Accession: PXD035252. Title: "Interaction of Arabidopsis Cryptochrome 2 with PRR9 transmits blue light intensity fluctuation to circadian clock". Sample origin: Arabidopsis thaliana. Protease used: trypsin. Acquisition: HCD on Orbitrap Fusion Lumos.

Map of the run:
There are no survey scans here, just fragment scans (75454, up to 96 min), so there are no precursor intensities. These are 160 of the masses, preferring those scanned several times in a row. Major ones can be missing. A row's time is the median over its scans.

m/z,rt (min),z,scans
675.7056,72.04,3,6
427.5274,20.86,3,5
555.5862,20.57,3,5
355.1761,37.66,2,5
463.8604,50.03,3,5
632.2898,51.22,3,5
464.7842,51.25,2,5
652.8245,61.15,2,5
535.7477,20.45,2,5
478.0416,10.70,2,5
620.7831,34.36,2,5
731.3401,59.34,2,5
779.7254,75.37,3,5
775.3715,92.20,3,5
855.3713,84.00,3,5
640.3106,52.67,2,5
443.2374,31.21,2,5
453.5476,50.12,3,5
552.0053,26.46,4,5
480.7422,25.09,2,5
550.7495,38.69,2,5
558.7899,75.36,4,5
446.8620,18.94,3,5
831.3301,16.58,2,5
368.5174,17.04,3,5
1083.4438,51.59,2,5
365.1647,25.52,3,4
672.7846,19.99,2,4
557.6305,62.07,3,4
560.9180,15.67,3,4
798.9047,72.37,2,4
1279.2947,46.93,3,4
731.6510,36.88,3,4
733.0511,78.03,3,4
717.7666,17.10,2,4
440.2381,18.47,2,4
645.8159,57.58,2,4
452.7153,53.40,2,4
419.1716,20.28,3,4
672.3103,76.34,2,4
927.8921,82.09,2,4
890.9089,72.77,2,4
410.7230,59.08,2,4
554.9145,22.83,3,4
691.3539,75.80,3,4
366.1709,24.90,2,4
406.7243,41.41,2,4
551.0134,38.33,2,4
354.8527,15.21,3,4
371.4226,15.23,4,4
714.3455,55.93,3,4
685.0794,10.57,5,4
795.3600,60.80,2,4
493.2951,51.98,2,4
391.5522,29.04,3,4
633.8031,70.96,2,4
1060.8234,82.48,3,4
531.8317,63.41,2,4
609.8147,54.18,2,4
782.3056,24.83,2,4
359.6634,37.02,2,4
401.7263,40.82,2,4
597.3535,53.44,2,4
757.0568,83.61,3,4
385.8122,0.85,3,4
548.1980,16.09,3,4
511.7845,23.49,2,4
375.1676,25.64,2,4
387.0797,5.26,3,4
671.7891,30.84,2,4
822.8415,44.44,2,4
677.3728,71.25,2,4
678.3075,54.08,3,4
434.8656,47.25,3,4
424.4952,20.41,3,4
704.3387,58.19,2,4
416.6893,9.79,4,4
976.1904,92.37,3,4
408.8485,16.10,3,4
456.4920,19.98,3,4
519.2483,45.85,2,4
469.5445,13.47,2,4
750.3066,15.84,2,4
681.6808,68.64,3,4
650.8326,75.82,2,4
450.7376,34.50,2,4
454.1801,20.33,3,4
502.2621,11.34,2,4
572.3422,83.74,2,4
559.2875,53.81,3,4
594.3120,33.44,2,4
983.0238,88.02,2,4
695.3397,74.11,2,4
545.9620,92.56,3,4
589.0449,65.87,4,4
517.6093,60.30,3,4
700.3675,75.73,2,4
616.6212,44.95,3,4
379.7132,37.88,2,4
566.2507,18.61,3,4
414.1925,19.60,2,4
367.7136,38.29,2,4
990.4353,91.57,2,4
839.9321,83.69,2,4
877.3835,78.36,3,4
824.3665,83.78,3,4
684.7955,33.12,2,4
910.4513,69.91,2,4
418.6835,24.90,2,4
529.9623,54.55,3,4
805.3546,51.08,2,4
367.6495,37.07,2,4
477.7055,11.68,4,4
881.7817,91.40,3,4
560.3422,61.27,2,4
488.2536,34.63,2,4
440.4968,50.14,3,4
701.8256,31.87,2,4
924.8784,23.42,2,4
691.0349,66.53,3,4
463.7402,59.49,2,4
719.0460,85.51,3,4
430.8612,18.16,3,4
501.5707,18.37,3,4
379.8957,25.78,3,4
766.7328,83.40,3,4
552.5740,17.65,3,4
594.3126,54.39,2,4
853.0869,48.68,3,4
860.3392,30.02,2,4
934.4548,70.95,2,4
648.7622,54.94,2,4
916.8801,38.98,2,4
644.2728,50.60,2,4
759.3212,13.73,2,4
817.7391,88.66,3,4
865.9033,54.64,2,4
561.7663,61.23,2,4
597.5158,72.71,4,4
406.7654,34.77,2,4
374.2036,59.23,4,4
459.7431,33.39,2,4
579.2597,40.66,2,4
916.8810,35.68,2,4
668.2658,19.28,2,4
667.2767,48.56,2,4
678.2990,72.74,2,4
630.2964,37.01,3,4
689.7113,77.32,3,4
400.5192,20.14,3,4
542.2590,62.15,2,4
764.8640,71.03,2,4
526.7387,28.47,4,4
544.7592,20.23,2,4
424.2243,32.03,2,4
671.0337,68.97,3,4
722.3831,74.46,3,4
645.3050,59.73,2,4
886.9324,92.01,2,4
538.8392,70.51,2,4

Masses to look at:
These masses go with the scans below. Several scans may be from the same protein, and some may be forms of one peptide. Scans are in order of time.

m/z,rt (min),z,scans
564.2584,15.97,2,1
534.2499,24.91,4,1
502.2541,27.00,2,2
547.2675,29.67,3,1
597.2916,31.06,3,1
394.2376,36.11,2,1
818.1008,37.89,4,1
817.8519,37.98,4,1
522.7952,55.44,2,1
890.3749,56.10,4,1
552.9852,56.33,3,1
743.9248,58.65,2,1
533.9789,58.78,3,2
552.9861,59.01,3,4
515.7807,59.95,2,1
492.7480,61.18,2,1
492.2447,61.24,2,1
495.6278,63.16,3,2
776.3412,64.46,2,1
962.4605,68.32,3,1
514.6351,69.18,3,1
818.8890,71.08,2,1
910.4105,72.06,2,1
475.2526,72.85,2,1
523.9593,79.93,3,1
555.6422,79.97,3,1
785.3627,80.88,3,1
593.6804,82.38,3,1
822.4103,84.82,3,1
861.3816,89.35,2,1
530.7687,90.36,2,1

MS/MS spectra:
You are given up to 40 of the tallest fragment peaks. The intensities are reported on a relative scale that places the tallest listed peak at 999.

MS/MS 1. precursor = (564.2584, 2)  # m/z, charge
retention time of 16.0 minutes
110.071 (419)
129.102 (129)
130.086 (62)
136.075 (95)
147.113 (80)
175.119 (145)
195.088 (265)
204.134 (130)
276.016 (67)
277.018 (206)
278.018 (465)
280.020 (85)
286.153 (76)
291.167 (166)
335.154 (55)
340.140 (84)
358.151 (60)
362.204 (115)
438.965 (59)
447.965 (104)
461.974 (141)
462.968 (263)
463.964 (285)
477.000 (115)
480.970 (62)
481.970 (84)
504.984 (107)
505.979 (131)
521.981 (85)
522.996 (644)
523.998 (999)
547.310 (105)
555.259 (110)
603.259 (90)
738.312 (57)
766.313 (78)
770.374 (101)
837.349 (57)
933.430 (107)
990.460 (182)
Proposed peptide: HGYTGSYASGK
Conf.: very high, 99%
Protein: YTH domain-containing protein ECT3 (ECT3, F4K1Z0)
Peak identities:
110.071 → imm. H
195.088 → b2
990.460 → y10
291.167 → y3
204.134 → y2
129.102 → y1-H2O
362.204 → y4
555.259 → precursor-H2O^2+
933.430 → y9
770.374 → y8
136.075 → imm. Y
603.259 → b6
340.140 → b3-H2O
147.113 → y1
766.313 → b7
130.086 → y1-NH3
358.151 → b3
837.349 → b8

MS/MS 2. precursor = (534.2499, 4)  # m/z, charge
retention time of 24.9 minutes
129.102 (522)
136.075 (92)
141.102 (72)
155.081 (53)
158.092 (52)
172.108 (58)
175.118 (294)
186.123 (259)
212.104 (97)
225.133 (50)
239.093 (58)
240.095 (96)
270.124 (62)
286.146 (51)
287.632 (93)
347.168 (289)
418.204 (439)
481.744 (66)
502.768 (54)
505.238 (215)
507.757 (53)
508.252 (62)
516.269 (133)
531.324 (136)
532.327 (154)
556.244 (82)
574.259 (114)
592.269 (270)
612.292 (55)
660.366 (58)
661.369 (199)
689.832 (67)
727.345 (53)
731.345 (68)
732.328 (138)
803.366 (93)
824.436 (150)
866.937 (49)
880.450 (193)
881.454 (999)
Proposed peptide: not identified

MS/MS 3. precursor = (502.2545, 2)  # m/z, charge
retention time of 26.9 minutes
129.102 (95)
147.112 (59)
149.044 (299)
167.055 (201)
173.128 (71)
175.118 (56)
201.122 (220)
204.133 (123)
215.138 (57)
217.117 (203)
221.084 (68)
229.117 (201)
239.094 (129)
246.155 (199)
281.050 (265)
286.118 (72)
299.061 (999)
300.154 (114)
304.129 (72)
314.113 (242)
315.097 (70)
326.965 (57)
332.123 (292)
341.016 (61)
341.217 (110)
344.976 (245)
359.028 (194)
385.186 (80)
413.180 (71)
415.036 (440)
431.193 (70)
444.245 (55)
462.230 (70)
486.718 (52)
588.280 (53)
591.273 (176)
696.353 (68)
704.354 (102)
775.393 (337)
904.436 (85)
Proposed peptide: VEAIETDAR
Conf.: very high, 99%
Protein: Chromatin remodeling protein SHL (SHL, Q9FEN9)
Peak identities:
775.393 → y7
201.122 → a2
229.117 → b2
246.155 → y2
591.273 → y5
300.154 → b3
704.354 → y6
904.436 → y8
462.230 → y4
175.118 → y1

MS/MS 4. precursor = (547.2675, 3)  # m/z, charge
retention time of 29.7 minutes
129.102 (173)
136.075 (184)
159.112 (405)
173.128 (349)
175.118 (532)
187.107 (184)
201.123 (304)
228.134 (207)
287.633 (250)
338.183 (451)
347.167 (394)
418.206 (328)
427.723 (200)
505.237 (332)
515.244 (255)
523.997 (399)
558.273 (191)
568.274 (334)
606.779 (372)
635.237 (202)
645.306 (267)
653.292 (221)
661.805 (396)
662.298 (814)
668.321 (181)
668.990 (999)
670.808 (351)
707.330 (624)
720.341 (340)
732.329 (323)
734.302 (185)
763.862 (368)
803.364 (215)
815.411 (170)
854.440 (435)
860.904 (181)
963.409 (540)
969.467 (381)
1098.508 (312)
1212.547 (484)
Proposed peptide: ISVQNEDGTKTEYR
Conf.: very high, 99%
Protein: rRNA 2'-O-methyltransferase fibrillarin 2 (FIB2, Q94AH9)
Peak identities:
662.298 → y11-NH3^2+
175.118 → y1
1212.547 → y10
338.183 → y2
854.440 → y7
159.112 → int SV-CO
661.805 → y11-H2O^2+
969.467 → y8
606.779 → y10^2+
763.862 → y13^2+
670.808 → y11^2+
173.128 → a2
720.341 → y12^2+
568.274 → y4
1098.508 → y9
201.123 → b2
228.134 → int VQ
427.723 → y7^2+
187.107 → int SV
136.075 → imm. Y

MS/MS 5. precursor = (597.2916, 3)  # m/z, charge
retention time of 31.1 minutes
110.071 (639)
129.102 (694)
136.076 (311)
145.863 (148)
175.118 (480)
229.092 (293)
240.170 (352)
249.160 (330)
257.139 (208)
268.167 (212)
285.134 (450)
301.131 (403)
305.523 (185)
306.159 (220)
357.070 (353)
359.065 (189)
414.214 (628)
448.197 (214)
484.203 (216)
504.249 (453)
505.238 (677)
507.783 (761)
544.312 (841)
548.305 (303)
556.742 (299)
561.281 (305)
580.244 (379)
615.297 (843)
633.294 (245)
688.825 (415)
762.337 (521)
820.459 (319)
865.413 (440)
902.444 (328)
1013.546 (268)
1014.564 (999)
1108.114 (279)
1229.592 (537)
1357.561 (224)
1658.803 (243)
Proposed peptide: IYHFPQNKEENQSR
Conf.: high, 90%
Protein: SUPPRESSOR-OF-WHITE-APRICOT/SURP RNA-binding domain containing protein 1 (SWAP1, O49570)
Peak identities:
615.297 → y10^2+
110.071 → imm. H
414.214 → b3
1229.592 → y10
762.337 → y6
175.118 → y1
504.249 → y4
688.825 → y11^2+
249.160 → a2
136.076 → imm. Y
561.281 → b4
633.294 → y5
448.197 → int YHF

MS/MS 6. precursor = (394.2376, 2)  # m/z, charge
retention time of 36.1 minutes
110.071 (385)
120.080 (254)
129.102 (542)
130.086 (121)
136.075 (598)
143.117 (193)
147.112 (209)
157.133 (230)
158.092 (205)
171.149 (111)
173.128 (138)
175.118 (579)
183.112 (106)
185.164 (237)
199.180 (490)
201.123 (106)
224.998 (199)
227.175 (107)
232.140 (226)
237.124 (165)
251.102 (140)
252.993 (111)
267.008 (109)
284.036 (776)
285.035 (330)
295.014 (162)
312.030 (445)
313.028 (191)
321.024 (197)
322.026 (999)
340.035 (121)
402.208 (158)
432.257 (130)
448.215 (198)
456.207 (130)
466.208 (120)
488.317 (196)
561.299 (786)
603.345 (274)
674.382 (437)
Proposed peptide: LISELGR
Conf.: low, 45%
Alternatives: ILLEGSR - very low, 10%
Peak identities for the first candidate:
561.299 → y5
175.118 → y1
199.180 → a2
674.382 → y6
232.140 → y2
158.092 → y1-NH3
227.175 → b2

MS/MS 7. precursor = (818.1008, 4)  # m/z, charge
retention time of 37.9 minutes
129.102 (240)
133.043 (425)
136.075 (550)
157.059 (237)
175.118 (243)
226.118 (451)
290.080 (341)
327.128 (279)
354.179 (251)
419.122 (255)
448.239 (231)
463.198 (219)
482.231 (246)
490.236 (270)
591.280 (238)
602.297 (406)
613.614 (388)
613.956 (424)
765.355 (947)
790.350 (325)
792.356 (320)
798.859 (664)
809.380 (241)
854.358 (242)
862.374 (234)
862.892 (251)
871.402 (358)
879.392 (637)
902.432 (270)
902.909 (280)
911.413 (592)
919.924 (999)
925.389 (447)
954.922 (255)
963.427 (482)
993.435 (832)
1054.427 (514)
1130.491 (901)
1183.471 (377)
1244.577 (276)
Proposed peptide: KPDNFYC[Carbamidomethyl]EEC[Carbamidomethyl]SPQQQNLHNSNSTSNNR selected as M+1
Conf.: very high, 99%
Protein: Chromatin remodeling protein SHL (SHL, Q9FEN9)
Peak identities:
919.924 → y16^2+
765.355 → b6
1130.491 → y10
993.435 → y9
798.859 → y14-NH3^2+
879.392 → y8
911.413 → y16-NH3^2+
136.075 → imm. Y
1054.427 → b8
226.118 → int PQ
925.389 → b7
133.043 → imm. C(cam)
602.297 → b5
613.614 → y16^3+
1183.471 → b9
871.402 → y15^2+
290.080 → int C[Carbamidomethyl]E
792.356 → y7
327.128 → int PDN
490.236 → y4
954.922 → y17-NH3^2+
419.122 → int C[Carbamidomethyl]EE
354.179 → int PQQ
862.892 → y15-NH3^2+
175.118 → y1
591.280 → y5
862.374 → y8-NH3
463.198 → b7^2+

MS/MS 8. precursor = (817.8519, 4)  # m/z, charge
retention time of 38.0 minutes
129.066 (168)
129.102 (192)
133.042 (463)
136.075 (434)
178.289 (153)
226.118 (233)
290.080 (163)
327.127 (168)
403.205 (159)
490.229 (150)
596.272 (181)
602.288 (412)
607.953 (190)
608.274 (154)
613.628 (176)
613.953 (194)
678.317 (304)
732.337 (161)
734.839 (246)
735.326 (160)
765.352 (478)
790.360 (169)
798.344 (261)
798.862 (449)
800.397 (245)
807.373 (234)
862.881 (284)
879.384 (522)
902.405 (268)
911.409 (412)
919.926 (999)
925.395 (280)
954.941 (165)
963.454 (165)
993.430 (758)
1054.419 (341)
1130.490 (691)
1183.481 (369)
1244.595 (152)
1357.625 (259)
Proposed peptide: KPDNFYC[Carbamidomethyl]EEC[Carbamidomethyl]SPQQQNLHNSNSTSNNR
Conf.: very high, 99%
Protein: Chromatin remodeling protein SHL (SHL, Q9FEN9)
Peak identities:
919.926 → y16^2+
993.430 → y9
1130.490 → y10
879.384 → y8
765.352 → b6
133.042 → imm. C(cam)
798.862 → y14-NH3^2+
136.075 → imm. Y
911.409 → y16-NH3^2+
602.288 → b5
1183.481 → b9
1054.419 → b8
678.317 → y6
862.881 → y15-NH3^2+
925.395 → b7
1357.625 → y12
734.839 → y13-NH3^2+
807.373 → y14^2+
226.118 → int PQ
613.628 → y16^3+
327.127 → int PDN
963.454 → y17^2+
954.941 → y17-NH3^2+
290.080 → int C[Carbamidomethyl]E
403.205 → y3
490.229 → y4

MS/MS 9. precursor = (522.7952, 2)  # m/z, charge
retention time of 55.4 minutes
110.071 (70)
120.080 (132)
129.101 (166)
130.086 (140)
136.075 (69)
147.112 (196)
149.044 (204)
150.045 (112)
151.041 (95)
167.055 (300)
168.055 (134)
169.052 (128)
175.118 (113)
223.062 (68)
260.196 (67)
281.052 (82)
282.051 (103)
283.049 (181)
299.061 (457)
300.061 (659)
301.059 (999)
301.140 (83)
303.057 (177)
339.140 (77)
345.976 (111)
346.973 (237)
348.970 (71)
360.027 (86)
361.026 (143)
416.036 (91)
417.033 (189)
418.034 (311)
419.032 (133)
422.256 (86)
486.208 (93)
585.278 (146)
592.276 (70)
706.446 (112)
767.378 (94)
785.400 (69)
Proposed peptide: SGGHFVISIK
Conf.: very high, 99%
Protein: rRNA 2'-O-methyltransferase fibrillarin 2 (FIB2, Q94AH9)
Peak identities:
147.112 → y1
129.101 → y1-H2O
585.278 → b6
130.086 → y1-NH3
120.080 → imm. F
706.446 → y6
767.378 → b8-H2O
486.208 → b5
422.256 → y7^2+
339.140 → b4
110.071 → imm. H
260.196 → y2

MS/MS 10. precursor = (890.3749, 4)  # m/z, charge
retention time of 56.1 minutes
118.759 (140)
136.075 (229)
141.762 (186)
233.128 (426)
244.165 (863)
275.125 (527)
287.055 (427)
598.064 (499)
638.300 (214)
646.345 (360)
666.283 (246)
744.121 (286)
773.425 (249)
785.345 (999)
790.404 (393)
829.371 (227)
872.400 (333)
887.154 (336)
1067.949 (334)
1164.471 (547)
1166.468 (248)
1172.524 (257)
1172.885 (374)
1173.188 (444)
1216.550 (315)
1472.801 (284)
Proposed peptide: HHGVVTEEC[Carbamidomethyl]DPYFDNTGC[Carbamidomethyl]SHPGC[Carbamidomethyl]EPAYPTPK
Conf.: low, 60%
Protein: Cathepsin B-like protease 2 (CATHB2, Q93VC9), if the peptide is right
Peak identities:
244.165 → y2
1164.471 → b10
275.125 → b2
1067.949 → y19^2+
1216.550 → y11
773.425 → y7
136.075 → imm. Y

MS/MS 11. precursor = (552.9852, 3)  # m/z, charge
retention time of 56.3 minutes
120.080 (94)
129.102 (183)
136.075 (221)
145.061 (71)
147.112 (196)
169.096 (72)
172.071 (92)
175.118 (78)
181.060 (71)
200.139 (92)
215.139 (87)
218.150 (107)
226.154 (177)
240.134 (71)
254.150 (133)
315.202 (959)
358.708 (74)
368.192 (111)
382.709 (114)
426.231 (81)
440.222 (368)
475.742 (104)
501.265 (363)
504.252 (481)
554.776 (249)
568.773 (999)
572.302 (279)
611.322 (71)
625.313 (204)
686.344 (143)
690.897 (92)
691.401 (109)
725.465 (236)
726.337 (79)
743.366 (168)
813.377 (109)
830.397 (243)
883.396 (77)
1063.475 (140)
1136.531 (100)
Proposed peptide: IYGD[Carbamidomethyl]QVAKPGAIIVR
Conf.: very low, 15%
Alternatives: [Carbamidomethyl]-IYGDQVAKPGAIIVR - very low, 15%; IYGDQVAK[Carbamidomethyl]PGAIIVR - very low, 5%
Protein: Large ribosomal subunit protein bL27c (RPL27, Q9FLN4), if the peptide is right
Peak identities for the first candidate:
725.465 → y7
136.075 → imm. Y
691.401 → y13^2+ iso1
690.897 → y13^2+
175.118 → y1

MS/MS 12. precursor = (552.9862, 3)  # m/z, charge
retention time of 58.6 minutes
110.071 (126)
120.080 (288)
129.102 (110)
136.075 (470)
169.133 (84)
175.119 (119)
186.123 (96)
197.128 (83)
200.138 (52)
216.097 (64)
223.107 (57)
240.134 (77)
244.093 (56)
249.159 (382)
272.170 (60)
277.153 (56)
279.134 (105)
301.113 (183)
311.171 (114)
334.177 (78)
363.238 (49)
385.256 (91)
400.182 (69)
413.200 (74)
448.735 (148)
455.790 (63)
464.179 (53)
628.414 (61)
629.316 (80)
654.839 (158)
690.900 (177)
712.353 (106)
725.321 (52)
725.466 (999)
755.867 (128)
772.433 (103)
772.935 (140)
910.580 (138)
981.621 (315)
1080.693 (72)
Proposed peptide: IYGDQVAK[Carbamidomethyl]PGAIIVR
Conf.: high, 90%
Protein: Large ribosomal subunit protein bL27c (RPL27, Q9FLN4)
Peak identities:
725.466 → y7
136.075 → imm. Y
249.159 → a2
981.621 → y9
301.113 → int GDQ
690.900 → y13^2+
772.935 → y14^2+ iso1
910.580 → y8
175.119 → y1
772.433 → y14^2+
334.177 → b3
1080.693 → y10
400.182 → int GDQV
216.097 → int DQ-CO
455.790 → y8^2+
628.414 → y6
244.093 → int DQ
277.153 → b2
464.179 → int YGDQ
363.238 → y7^2+

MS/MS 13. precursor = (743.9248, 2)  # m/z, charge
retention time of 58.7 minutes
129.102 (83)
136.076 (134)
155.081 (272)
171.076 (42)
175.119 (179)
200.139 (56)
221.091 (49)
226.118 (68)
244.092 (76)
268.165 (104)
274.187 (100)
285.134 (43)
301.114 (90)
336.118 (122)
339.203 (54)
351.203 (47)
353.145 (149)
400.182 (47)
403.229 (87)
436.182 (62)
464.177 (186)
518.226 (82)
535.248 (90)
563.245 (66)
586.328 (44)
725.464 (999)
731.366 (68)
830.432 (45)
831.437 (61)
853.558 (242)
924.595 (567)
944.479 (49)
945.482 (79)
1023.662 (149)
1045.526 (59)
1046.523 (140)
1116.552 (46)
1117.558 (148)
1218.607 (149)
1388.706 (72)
Proposed peptide: YGDQVAKPGAIIVR
Conf.: very high, 99%
Protein: Large ribosomal subunit protein bL27c (RPL27, Q9FLN4)
Peak identities:
725.464 → y7
924.595 → y9
155.081 → int PG
853.558 → y8
464.177 → b4
175.119 → y1
1023.662 → y10
136.076 → imm. Y
336.118 → b3
274.187 → y2
301.114 → int GDQ
535.248 → a5
244.092 → int DQ
226.118 → int PGA
563.245 → b5
436.182 → a4
200.139 → int AK
339.203 → int PGAI
221.091 → b2
400.182 → int GDQV

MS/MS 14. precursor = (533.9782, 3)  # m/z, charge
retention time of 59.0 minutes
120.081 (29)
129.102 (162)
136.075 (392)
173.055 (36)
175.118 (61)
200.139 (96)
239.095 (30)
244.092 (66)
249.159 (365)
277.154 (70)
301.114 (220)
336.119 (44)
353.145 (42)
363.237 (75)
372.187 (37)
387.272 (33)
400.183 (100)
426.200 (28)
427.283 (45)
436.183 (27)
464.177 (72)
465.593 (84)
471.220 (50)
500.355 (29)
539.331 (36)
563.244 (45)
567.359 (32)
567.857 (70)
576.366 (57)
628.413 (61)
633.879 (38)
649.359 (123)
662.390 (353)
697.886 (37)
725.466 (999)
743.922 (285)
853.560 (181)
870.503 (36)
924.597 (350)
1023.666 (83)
Compared with scan 12, the neutral mass is about 57.02 Da lighter. The peaks in common include that scan's b2, y1, y6, y7 and y7^2+. Shifted by that mass, divided by the ion's charge: that scan's y8 to 853.560, y8^2+ to 427.283, y9 to 924.597, y10 to 1023.666, y13^2+ to 662.390.
Proposed peptide: IYGDQVAKPGAIIVR
Conf.: very high, 99%
Protein: Large ribosomal subunit protein bL27c (RPL27, Q9FLN4)
Peak identities:
725.466 → y7
136.075 → imm. Y
249.159 → a2
662.390 → y13^2+
924.597 → y9
743.922 → y14^2+
301.114 → int GDQ
853.560 → y8
400.183 → int GDQV
200.139 → int AK
1023.666 → y10
363.237 → y7^2+
464.177 → int YGDQ
277.154 → b2
567.857 → y11-NH3^2+
244.092 → int DQ
628.413 → y6
175.118 → y1
576.366 → y11^2+
427.283 → y8^2+
336.119 → int YGD
633.879 → y12^2+
173.055 → int GD
387.272 → y3
500.355 → y4

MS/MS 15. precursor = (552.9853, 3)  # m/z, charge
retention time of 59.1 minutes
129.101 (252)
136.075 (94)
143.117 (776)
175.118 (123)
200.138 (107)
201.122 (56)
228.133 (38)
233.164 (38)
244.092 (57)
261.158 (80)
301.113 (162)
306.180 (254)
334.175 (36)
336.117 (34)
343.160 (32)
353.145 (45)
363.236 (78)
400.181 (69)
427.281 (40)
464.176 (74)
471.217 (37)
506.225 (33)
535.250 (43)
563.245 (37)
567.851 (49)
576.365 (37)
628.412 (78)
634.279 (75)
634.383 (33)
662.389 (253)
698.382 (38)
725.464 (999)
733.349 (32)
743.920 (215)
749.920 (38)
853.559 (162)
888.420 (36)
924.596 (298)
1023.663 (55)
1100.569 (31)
The same precursor as scan 12 and at about the same time. A modification may sit on another residue here, which would move the fragments between the two sites. The peaks in common include that scan's y1, y6, y7 and y7^2+.
Proposed peptide: [Carbamidomethyl]-IYGDQVAKPGAIIVR
Conf.: high, 85%
Protein: Large ribosomal subunit protein bL27c (RPL27, Q9FLN4)
Peak identities:
725.464 → y7
143.117 → a1
924.596 → y9
306.180 → a2
662.389 → y13^2+
743.920 → y14^2+
301.113 → int GDQ
853.559 → y8
175.118 → y1
200.138 → int AK
136.075 → imm. Y
628.412 → y6
363.236 → y7^2+
634.279 → b5
464.176 → int YGDQ
400.181 → int GDQV
244.092 → int DQ
1023.663 → y10
567.851 → y11-NH3^2+
427.281 → y8^2+
228.133 → int QV
576.365 → y11^2+
334.175 → b2
336.117 → int YGD
506.225 → b4
343.160 → int DQV
733.349 → b6

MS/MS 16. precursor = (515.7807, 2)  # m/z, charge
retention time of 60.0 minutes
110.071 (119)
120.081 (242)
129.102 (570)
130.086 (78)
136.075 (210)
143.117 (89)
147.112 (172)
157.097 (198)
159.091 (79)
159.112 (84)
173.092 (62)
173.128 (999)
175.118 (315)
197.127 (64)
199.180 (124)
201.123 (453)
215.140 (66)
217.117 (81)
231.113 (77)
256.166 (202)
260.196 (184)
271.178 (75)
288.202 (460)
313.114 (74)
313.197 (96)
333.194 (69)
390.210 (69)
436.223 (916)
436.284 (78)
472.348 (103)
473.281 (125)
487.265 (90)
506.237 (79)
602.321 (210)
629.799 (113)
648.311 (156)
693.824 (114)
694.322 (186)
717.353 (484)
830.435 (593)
Proposed peptide: SLLDEQGLR
Conf.: very high, 98%
Protein: Protein CASP (CASP, Q9LS42)
Peak identities:
173.128 → a2
830.435 → y7
717.353 → y6
288.202 → y2
201.123 → b2
175.118 → y1
602.321 → y5
473.281 → y4
271.178 → y2-NH3

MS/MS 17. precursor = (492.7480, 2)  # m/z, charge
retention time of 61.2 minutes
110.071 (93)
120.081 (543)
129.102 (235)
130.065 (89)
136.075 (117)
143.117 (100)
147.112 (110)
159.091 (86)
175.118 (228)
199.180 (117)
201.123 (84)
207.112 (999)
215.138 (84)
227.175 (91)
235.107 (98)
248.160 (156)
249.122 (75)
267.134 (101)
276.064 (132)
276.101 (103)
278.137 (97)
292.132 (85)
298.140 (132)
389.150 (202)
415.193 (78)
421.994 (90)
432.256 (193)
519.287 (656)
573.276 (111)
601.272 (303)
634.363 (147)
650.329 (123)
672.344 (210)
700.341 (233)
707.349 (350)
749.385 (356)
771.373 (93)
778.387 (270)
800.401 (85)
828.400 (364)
Proposed peptide: SFDC[Carbamidomethyl]LITK selected as M+1
Conf.: moderate, 65%
Protein: Probable methyltransferase At1g29790 (CLSC5, Q8RWB7), if the peptide is right
Peak identities:
207.112 → a2
120.081 → imm. F
749.385 → y6
129.102 → y1-H2O
389.150 → int DC[Carbamidomethyl]L
248.160 → y2
634.363 → y5
147.112 → y1
235.107 → b2

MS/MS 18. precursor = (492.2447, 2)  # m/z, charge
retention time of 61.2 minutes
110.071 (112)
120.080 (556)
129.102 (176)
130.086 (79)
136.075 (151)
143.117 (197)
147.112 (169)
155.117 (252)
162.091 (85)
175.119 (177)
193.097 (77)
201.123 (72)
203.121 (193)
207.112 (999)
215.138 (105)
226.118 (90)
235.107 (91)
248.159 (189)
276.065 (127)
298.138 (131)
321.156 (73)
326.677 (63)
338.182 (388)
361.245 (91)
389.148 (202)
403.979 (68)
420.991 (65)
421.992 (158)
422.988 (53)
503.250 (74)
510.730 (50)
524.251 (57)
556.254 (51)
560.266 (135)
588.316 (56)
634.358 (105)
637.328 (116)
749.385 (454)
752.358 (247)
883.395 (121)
Proposed peptide: SFDC[Carbamidomethyl]LITK
Conf.: very high, 99%
Protein: Probable methyltransferase At1g29790 (CLSC5, Q8RWB7)
Peak identities:
207.112 → a2
120.080 → imm. F
749.385 → y6
389.148 → int DC[Carbamidomethyl]L
248.159 → y2
129.102 → y1-H2O
147.112 → y1
276.065 → int DC[Carbamidomethyl]
215.138 → int IT
634.358 → y5
361.245 → y3
235.107 → b2
130.086 → y1-NH3

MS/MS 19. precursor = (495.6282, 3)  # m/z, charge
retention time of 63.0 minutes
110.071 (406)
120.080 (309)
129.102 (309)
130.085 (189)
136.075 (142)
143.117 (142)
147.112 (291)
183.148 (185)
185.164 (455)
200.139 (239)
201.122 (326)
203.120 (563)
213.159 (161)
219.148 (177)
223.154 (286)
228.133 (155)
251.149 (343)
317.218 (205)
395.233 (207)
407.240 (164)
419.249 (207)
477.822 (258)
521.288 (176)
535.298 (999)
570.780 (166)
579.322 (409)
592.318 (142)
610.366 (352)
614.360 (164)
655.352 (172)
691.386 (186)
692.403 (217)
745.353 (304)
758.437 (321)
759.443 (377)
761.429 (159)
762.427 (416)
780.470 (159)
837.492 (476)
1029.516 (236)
Proposed peptide: HLGVAGLGGLGHVAVK
Conf.: very high, 99%
Protein: Probable cinnamyl alcohol dehydrogenase 9 (CAD9, P42734)
Peak identities:
535.298 → b6
837.492 → y9
762.427 → b9
110.071 → imm. H
610.366 → y6
251.149 → b2
129.102 → y1-H2O
147.112 → y1
223.154 → a2
419.249 → y9^2+
317.218 → y3
130.085 → y1-NH3
407.240 → b4
780.470 → y8
228.133 → int GVA

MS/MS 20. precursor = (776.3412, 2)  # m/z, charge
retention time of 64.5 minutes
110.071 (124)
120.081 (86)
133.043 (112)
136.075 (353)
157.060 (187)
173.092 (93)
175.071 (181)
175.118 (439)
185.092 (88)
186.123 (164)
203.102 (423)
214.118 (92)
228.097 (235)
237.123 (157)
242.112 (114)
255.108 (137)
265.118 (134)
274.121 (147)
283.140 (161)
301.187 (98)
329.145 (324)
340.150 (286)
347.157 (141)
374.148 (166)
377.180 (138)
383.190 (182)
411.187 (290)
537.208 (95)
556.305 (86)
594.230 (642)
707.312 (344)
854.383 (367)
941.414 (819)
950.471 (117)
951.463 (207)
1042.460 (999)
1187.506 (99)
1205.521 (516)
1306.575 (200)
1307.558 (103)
Proposed peptide: SSATYTSFIGC[Carbamidomethyl]SDR
Conf.: very high, 99%
Protein: hypothetical protein (AT9943_LOCUS3214, A0A7G2E0W2)
Peak identities:
1042.460 → y9
941.414 → y8
594.230 → y5
1205.521 → y10
175.118 → y1
854.383 → y7
136.075 → imm. Y
707.312 → y6
329.145 → b4-H2O
228.097 → b3-H2O
1306.575 → y11
157.060 → b2-H2O
175.071 → b2
237.123 → int TY-CO
347.157 → b4
377.180 → y3
265.118 → int TY
133.043 → imm. C(cam)
1187.506 → y10-H2O
537.208 → y4
173.092 → int AT
120.081 → imm. F

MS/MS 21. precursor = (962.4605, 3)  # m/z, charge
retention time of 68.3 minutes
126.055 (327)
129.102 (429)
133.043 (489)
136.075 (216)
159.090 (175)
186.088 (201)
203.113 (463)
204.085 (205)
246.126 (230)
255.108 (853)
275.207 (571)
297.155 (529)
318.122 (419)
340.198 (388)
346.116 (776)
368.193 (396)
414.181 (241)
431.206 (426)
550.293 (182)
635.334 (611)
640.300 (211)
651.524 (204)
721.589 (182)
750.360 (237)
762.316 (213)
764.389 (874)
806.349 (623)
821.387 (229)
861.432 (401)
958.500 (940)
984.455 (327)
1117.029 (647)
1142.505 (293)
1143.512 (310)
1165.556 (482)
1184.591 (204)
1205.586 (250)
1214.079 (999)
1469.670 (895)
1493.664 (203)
Proposed peptide: GGAC[Carbamidomethyl]IPPPPNLQVDPETGTYADGSTDKK
Conf.: high, 90%
Protein: SUPPRESSOR-OF-WHITE-APRICOT/SURP RNA-binding domain containing protein 1 (SWAP1, O49570)
Peak identities:
1214.079 → y23^2+
1469.670 → y14
346.116 → b4
1117.029 → y21^2+
635.334 → y6
275.207 → y2
133.043 → imm. C(cam)
1165.556 → y22^2+
129.102 → y1-H2O
318.122 → a4
984.455 → y9
750.360 → b8
821.387 → y8
136.075 → imm. Y
1184.591 → b12-H2O
186.088 → b3
550.293 → int PPNLQ

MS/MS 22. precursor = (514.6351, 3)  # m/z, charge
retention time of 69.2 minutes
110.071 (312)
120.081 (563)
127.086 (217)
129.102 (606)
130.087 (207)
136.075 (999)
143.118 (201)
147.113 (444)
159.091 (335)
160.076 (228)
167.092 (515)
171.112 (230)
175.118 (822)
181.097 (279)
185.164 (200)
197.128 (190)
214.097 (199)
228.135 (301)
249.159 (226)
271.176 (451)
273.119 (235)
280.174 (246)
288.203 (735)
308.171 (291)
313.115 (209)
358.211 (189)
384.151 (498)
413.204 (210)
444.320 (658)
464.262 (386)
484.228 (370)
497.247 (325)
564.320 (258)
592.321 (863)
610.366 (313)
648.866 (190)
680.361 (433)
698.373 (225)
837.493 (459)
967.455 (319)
Proposed peptide: H[Carbamidomethyl]LGVAGLGGLGHVAVK
Conf.: very low, 20%
Alternatives: [Carbamidomethyl]-HLGVAGLGGLGHVAVK - very low, 20%
Protein: Probable cinnamyl alcohol dehydrogenase 9 (CAD9, P42734), if the peptide is right
Peak identities for the first candidate:
592.321 → b6
129.102 → y1-H2O
167.092 → a1
837.493 → y9
147.113 → y1
464.262 → b4
610.366 → y6
110.071 → imm. H
228.135 → int GVA
308.171 → b2
280.174 → a2
130.087 → y1-NH3
648.866 → b14^2+

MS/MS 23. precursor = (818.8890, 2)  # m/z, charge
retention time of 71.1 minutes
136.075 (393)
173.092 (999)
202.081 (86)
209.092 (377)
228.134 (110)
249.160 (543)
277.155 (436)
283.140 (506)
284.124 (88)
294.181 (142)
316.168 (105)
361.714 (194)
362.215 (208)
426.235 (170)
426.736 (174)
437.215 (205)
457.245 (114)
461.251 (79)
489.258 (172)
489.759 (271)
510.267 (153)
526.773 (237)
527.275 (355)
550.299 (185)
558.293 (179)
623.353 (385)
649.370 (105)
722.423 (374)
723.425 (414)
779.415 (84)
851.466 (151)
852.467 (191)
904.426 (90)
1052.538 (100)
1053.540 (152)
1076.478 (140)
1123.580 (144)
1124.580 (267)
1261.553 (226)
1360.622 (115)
Proposed peptide: IYVGQGDSC[Carbamidomethyl]VTYFK
Conf.: very high, 99%
Protein: Jacalin-related lectin 35 (JAL35, O04309)
Peak identities:
249.160 → a2
277.155 → b2
136.075 → imm. Y
1261.553 → y11
558.293 → y4
294.181 → y2
1076.478 → y9
1360.622 → y12
457.245 → y3
904.426 → y7

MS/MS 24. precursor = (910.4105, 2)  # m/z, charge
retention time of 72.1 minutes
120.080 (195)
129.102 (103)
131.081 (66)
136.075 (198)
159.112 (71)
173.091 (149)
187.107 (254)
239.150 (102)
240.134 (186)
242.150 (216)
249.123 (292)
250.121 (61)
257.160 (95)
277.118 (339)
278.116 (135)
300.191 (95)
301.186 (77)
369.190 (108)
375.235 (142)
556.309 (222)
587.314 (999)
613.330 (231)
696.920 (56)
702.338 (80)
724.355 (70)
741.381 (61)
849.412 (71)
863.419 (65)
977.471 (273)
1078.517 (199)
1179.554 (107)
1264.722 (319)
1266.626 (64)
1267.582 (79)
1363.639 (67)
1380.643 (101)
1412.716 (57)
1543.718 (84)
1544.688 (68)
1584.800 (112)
Proposed peptide: FEYNSTTGAFDPDRVT
Conf.: very high, 99%
Protein: Chromatin remodeling protein SHL (SHL, Q9FEN9)
Peak identities:
587.314 → y5
277.118 → b2
249.123 → a2
977.471 → y9
1078.517 → y10
136.075 → imm. Y
120.080 → imm. F
375.235 → y3
278.116 → int YN
369.190 → int PDR
1179.554 → y11
1380.643 → y13
1543.718 → y14
702.338 → y6
849.412 → y7
250.121 → int YN-CO

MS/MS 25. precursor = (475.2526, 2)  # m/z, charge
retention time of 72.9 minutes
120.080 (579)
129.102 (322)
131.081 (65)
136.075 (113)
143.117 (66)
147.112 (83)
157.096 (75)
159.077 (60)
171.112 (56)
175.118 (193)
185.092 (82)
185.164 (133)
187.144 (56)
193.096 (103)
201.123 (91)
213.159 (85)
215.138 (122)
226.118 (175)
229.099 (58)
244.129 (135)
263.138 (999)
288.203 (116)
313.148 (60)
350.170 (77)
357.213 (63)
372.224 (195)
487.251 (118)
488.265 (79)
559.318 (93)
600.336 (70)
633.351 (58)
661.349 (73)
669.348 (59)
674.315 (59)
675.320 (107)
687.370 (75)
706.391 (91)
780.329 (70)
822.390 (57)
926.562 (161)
Proposed peptide: DKSGVLSPF
Conf.: very high, 98%
Protein: Probable cinnamyl alcohol dehydrogenase 9 (CAD9, P42734)
Peak identities:
263.138 → y2
120.080 → imm. F
129.102 → int GV-CO
372.224 → int KSGV
226.118 → b2-H2O
244.129 → b2
185.164 → int VL-CO
487.251 → b5
201.123 → int LS
213.159 → int VL
185.092 → int SP
350.170 → y3
157.096 → int GV
687.370 → b7
600.336 → b6
357.213 → int SGVL
313.148 → b3-H2O
669.348 → b7-H2O

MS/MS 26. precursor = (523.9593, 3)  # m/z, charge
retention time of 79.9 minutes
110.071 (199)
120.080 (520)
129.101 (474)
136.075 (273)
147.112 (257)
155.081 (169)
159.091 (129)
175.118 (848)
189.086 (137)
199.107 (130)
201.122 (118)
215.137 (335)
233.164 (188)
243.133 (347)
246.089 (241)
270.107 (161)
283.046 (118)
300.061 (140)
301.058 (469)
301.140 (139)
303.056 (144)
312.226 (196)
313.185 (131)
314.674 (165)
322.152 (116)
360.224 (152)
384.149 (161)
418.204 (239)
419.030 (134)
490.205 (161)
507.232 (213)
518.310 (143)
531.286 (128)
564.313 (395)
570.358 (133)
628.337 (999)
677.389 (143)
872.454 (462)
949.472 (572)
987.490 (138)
Proposed peptide: IEVLKDPFPLNER
Conf.: very high, 99%
Protein: F7F22.4 (Q9SHN6)
Peak identities:
628.337 → y5
175.118 → y1
120.080 → imm. F
872.454 → y7
243.133 → b2
215.137 → a2
418.204 → y3
314.674 → y5^2+
987.490 → y8
531.286 → y4

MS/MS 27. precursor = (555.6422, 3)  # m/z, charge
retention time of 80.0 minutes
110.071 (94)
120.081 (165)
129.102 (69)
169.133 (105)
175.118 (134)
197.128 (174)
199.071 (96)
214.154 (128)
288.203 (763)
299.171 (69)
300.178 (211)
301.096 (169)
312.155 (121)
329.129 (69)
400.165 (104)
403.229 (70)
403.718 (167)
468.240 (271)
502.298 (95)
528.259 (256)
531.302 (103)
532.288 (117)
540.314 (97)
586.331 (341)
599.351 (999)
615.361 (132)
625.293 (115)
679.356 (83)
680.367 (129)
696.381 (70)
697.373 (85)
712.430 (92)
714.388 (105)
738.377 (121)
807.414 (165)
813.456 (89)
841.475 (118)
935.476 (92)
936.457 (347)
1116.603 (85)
Proposed peptide: QLVAHFQEIPVDLR
Conf.: very high, 99%
Protein: Eukaryotic translation initiation factor 3 subunit F (TIF3F1, O04202)
Peak identities:
599.351 → y5
288.203 → y2
936.457 → b8-NH3
468.240 → b8-H2O^2+
300.178 → y5^2+
197.128 → int PV
403.718 → b7-H2O^2+
807.414 → b7-NH3
120.081 → imm. F
175.118 → y1
214.154 → a2
312.155 → int PVD
841.475 → y7
532.288 → b5-NH3
169.133 → int PV-CO
531.302 → b5-H2O
502.298 → y4
110.071 → imm. H
935.476 → b8-H2O
712.430 → y6
1116.603 → y9
679.356 → b6-NH3
696.381 → b6
403.229 → y3

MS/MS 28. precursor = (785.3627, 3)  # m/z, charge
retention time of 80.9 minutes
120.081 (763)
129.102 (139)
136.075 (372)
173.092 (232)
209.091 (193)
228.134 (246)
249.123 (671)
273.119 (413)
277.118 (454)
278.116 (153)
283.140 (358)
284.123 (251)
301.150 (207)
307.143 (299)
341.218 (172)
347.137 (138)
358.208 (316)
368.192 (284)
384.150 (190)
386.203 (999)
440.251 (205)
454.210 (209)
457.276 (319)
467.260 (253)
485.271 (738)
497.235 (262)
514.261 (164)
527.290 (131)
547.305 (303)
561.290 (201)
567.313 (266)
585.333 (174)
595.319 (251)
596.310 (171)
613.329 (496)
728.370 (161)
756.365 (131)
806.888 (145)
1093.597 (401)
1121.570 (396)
Proposed peptide: FEYNSTTGAFDPDRVTVFC[Carbamidomethyl]K
Conf.: high, 90%
Protein: Chromatin remodeling protein SHL (SHL, Q9FEN9)
Peak identities:
120.081 → imm. F
249.123 → a2
277.118 → b2
1121.570 → y9
136.075 → imm. Y
307.143 → y2
368.192 → y6-H2O^2+
454.210 → y3
561.290 → y9^2+
806.888 → y14^2+
129.102 → y1-H2O
756.365 → y13^2+

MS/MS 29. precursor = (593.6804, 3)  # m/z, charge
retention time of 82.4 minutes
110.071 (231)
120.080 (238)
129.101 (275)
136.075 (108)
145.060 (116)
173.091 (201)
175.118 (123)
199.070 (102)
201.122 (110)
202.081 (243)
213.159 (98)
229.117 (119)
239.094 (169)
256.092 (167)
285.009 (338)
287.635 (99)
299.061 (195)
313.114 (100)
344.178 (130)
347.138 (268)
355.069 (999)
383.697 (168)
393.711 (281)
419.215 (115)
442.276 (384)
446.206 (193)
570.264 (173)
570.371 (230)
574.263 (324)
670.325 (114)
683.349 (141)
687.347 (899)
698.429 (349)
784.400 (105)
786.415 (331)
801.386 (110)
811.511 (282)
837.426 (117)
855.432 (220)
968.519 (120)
Proposed peptide: HGEVFLTALLQKPVAR
Conf.: very high, 99%
Protein: Probable methyltransferase At1g29790 (CLSC5, Q8RWB7)
Peak identities:
442.276 → y4
698.429 → y6
811.511 → y7
120.080 → imm. F
110.071 → imm. H
570.371 → y5
855.432 → b8
570.264 → b5
383.697 → b7-H2O^2+
683.349 → b6
175.118 → y1
968.519 → b9
837.426 → b8-H2O
419.215 → b8-H2O^2+
784.400 → b7

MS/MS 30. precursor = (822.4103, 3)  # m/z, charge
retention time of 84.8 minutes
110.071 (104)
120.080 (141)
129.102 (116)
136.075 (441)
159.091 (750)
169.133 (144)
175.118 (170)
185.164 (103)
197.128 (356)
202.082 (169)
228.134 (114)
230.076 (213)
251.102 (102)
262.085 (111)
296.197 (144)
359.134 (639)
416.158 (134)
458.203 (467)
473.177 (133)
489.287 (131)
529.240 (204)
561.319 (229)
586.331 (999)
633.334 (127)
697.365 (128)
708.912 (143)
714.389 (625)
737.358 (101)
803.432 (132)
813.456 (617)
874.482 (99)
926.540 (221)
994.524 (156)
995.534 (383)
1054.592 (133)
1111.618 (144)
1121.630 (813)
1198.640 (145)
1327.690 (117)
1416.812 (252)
Proposed peptide: NDWGYSYYPVVPGHEIVGIATK
Conf.: low, 60%
Protein: Probable cinnamyl alcohol dehydrogenase 9 (CAD9, P42734), if the peptide is right
Peak identities:
1121.630 → y11
159.091 → imm. W
359.134 → int DWG
136.075 → imm. Y
1416.812 → y14
561.319 → y11^2+
230.076 → b2
202.082 → a2
296.197 → int PVV
708.912 → y14^2+
416.158 → b3
473.177 → b4
633.334 → int PGHEIV
129.102 → y1-H2O
110.071 → imm. H

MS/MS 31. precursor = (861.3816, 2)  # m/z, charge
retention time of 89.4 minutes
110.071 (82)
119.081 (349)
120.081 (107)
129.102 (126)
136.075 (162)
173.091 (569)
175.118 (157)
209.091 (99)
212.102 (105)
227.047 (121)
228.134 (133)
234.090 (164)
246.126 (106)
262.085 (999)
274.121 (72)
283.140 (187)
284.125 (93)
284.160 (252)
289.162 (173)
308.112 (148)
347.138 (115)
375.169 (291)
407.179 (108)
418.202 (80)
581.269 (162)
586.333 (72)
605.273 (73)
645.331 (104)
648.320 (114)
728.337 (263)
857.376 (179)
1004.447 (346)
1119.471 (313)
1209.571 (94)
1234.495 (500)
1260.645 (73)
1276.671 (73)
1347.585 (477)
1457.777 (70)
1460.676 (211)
Proposed peptide: TC[Carbamidomethyl]ILDDFEFYENR
Conf.: very high, 99%
Protein: YTH domain-containing protein ECT3 (ECT3, F4K1Z0)
Peak identities:
262.085 → b2
1234.495 → y9
1347.585 → y10
1004.447 → y7
1119.471 → y8
375.169 → b3
728.337 → y5
1460.676 → y11
857.376 → y6
289.162 → y2
234.090 → a2
136.075 → imm. Y
581.269 → y4
175.118 → y1
120.081 → imm. F
246.126 → int C[Carbamidomethyl]I-CO
418.202 → y3
274.121 → int C[Carbamidomethyl]I

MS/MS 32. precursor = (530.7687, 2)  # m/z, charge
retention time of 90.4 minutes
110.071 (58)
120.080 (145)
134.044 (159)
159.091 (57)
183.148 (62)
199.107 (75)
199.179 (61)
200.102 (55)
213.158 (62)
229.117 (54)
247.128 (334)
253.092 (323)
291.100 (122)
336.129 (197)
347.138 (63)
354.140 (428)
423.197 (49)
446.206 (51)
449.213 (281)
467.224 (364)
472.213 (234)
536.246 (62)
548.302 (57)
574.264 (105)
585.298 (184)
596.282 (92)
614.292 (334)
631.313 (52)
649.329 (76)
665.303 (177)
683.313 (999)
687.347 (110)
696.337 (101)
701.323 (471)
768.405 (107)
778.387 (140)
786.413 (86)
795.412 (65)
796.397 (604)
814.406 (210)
Proposed peptide: DHTIFSLID
Conf.: very high, 99%
Protein: Large ribosomal subunit protein bL27c (RPL27, Q9FLN4)
Peak identities:
683.313 → b6-H2O
796.397 → b7-H2O
701.323 → b6
354.140 → b3
467.224 → b4
614.292 → b5
247.128 → y2
253.092 → b2
449.213 → b4-H2O
814.406 → b7
336.129 → b3-H2O
134.044 → y1
120.080 → imm. F
596.282 → b5-H2O
786.413 → a7
110.071 → imm. H
229.117 → y2-H2O

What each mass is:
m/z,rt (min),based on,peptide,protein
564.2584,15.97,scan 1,HGYTGSYASGK,ECT3
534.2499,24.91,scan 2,unlabelled,-
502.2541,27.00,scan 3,VEAIETDAR,SHL
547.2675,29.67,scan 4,ISVQNEDGTKTEYR,FIB2
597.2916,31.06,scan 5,IYHFPQNKEENQSR,SWAP1
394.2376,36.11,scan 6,LISELGR (only a guess),-
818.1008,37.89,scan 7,KPDNFYC[Carbamidomethyl]EEC[Carbamidomethyl]SPQQQNLHNSNSTSNNR selected as M+1,SHL
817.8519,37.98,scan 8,KPDNFYC[Carbamidomethyl]EEC[Carbamidomethyl]SPQQQNLHNSNSTSNNR,SHL
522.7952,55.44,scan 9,SGGHFVISIK,FIB2
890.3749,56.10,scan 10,HHGVVTEEC[Carbamidomethyl]DPYFDNTGC[Carbamidomethyl]SHPGC[Carbamidomethyl]EPAYPTPK (uncertain),"CATHB2, if the peptide is right"
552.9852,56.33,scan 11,IYGD[Carbamidomethyl]QVAKPGAIIVR (only a guess),"RPL27, if the peptide is right"
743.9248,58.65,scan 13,YGDQVAKPGAIIVR,RPL27
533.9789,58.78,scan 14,IYGDQVAKPGAIIVR,RPL27
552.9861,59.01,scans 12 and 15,IYGDQVAK[Carbamidomethyl]PGAIIVR,RPL27
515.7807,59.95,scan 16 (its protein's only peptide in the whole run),SLLDEQGLR,CASP (rests on one peptide)
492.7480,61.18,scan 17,SFDC[Carbamidomethyl]LITK selected as M+1 (uncertain),"CLSC5, if the peptide is right"
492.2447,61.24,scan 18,SFDC[Carbamidomethyl]LITK,CLSC5
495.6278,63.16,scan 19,HLGVAGLGGLGHVAVK,CAD9
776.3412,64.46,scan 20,SSATYTSFIGC[Carbamidomethyl]SDR,hypothetical protein (A0A7G2E0W2)
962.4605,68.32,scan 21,GGAC[Carbamidomethyl]IPPPPNLQVDPETGTYADGSTDKK,SWAP1
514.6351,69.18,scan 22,H[Carbamidomethyl]LGVAGLGGLGHVAVK (only a guess),"CAD9, if the peptide is right"
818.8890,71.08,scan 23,IYVGQGDSC[Carbamidomethyl]VTYFK,JAL35
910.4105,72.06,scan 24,FEYNSTTGAFDPDRVT,SHL
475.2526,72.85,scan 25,DKSGVLSPF,CAD9
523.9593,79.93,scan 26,IEVLKDPFPLNER,F7F22.4 (Q9SHN6)
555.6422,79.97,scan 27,QLVAHFQEIPVDLR,TIF3F1
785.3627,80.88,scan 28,FEYNSTTGAFDPDRVTVFC[Carbamidomethyl]K,SHL
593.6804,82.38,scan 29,HGEVFLTALLQKPVAR,CLSC5
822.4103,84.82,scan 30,NDWGYSYYPVVPGHEIVGIATK (uncertain),"CAD9, if the peptide is right"
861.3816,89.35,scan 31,TC[Carbamidomethyl]ILDDFEFYENR,ECT3
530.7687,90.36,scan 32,DHTIFSLID,RPL27

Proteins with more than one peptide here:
- Scans 1 and 31: 2 peptides of YTH domain-containing protein ECT3 (ECT3, F4K1Z0). These scans cover residues 109-119 and 405-417 of its 495 residues.
- Scans 3, 7, 8, 24 and 28: 4 peptides of Chromatin remodeling protein SHL (SHL, Q9FEN9). These scans cover residues 45-53, 124-143 and 178-204 of its 228 residues.
- Scans 4 and 9: 2 peptides of rRNA 2'-O-methyltransferase fibrillarin 2 (FIB2, Q94AH9). These scans cover residues 117-130 and 251-260 of its 320 residues.
- Scans 5 and 21: 2 peptides of SUPPRESSOR-OF-WHITE-APRICOT/SURP RNA-binding domain containing protein 1 (SWAP1, O49570). These scans cover residues 365-378 and 577-604 of its 650 residues.
- Scans 12, 13, 14, 15 and 32: 3 peptides of Large ribosomal subunit protein bL27c (RPL27, Q9FLN4). These scans cover residues 82-96 and 113-121 of its 198 residues. Scan 11 may belong here too.
- Scans 18 and 29: 2 peptides of Probable methyltransferase At1g29790 (CLSC5, Q8RWB7). These scans cover residues 177-184 and 363-378 of its 378 residues. Scan 17 may belong here too.
- Scans 19 and 25: 2 peptides of Probable cinnamyl alcohol dehydrogenase 9 (CAD9, P42734). These scans cover residues 20-28 and 186-201 of its 360 residues. Scans 22 and 30 may belong here too.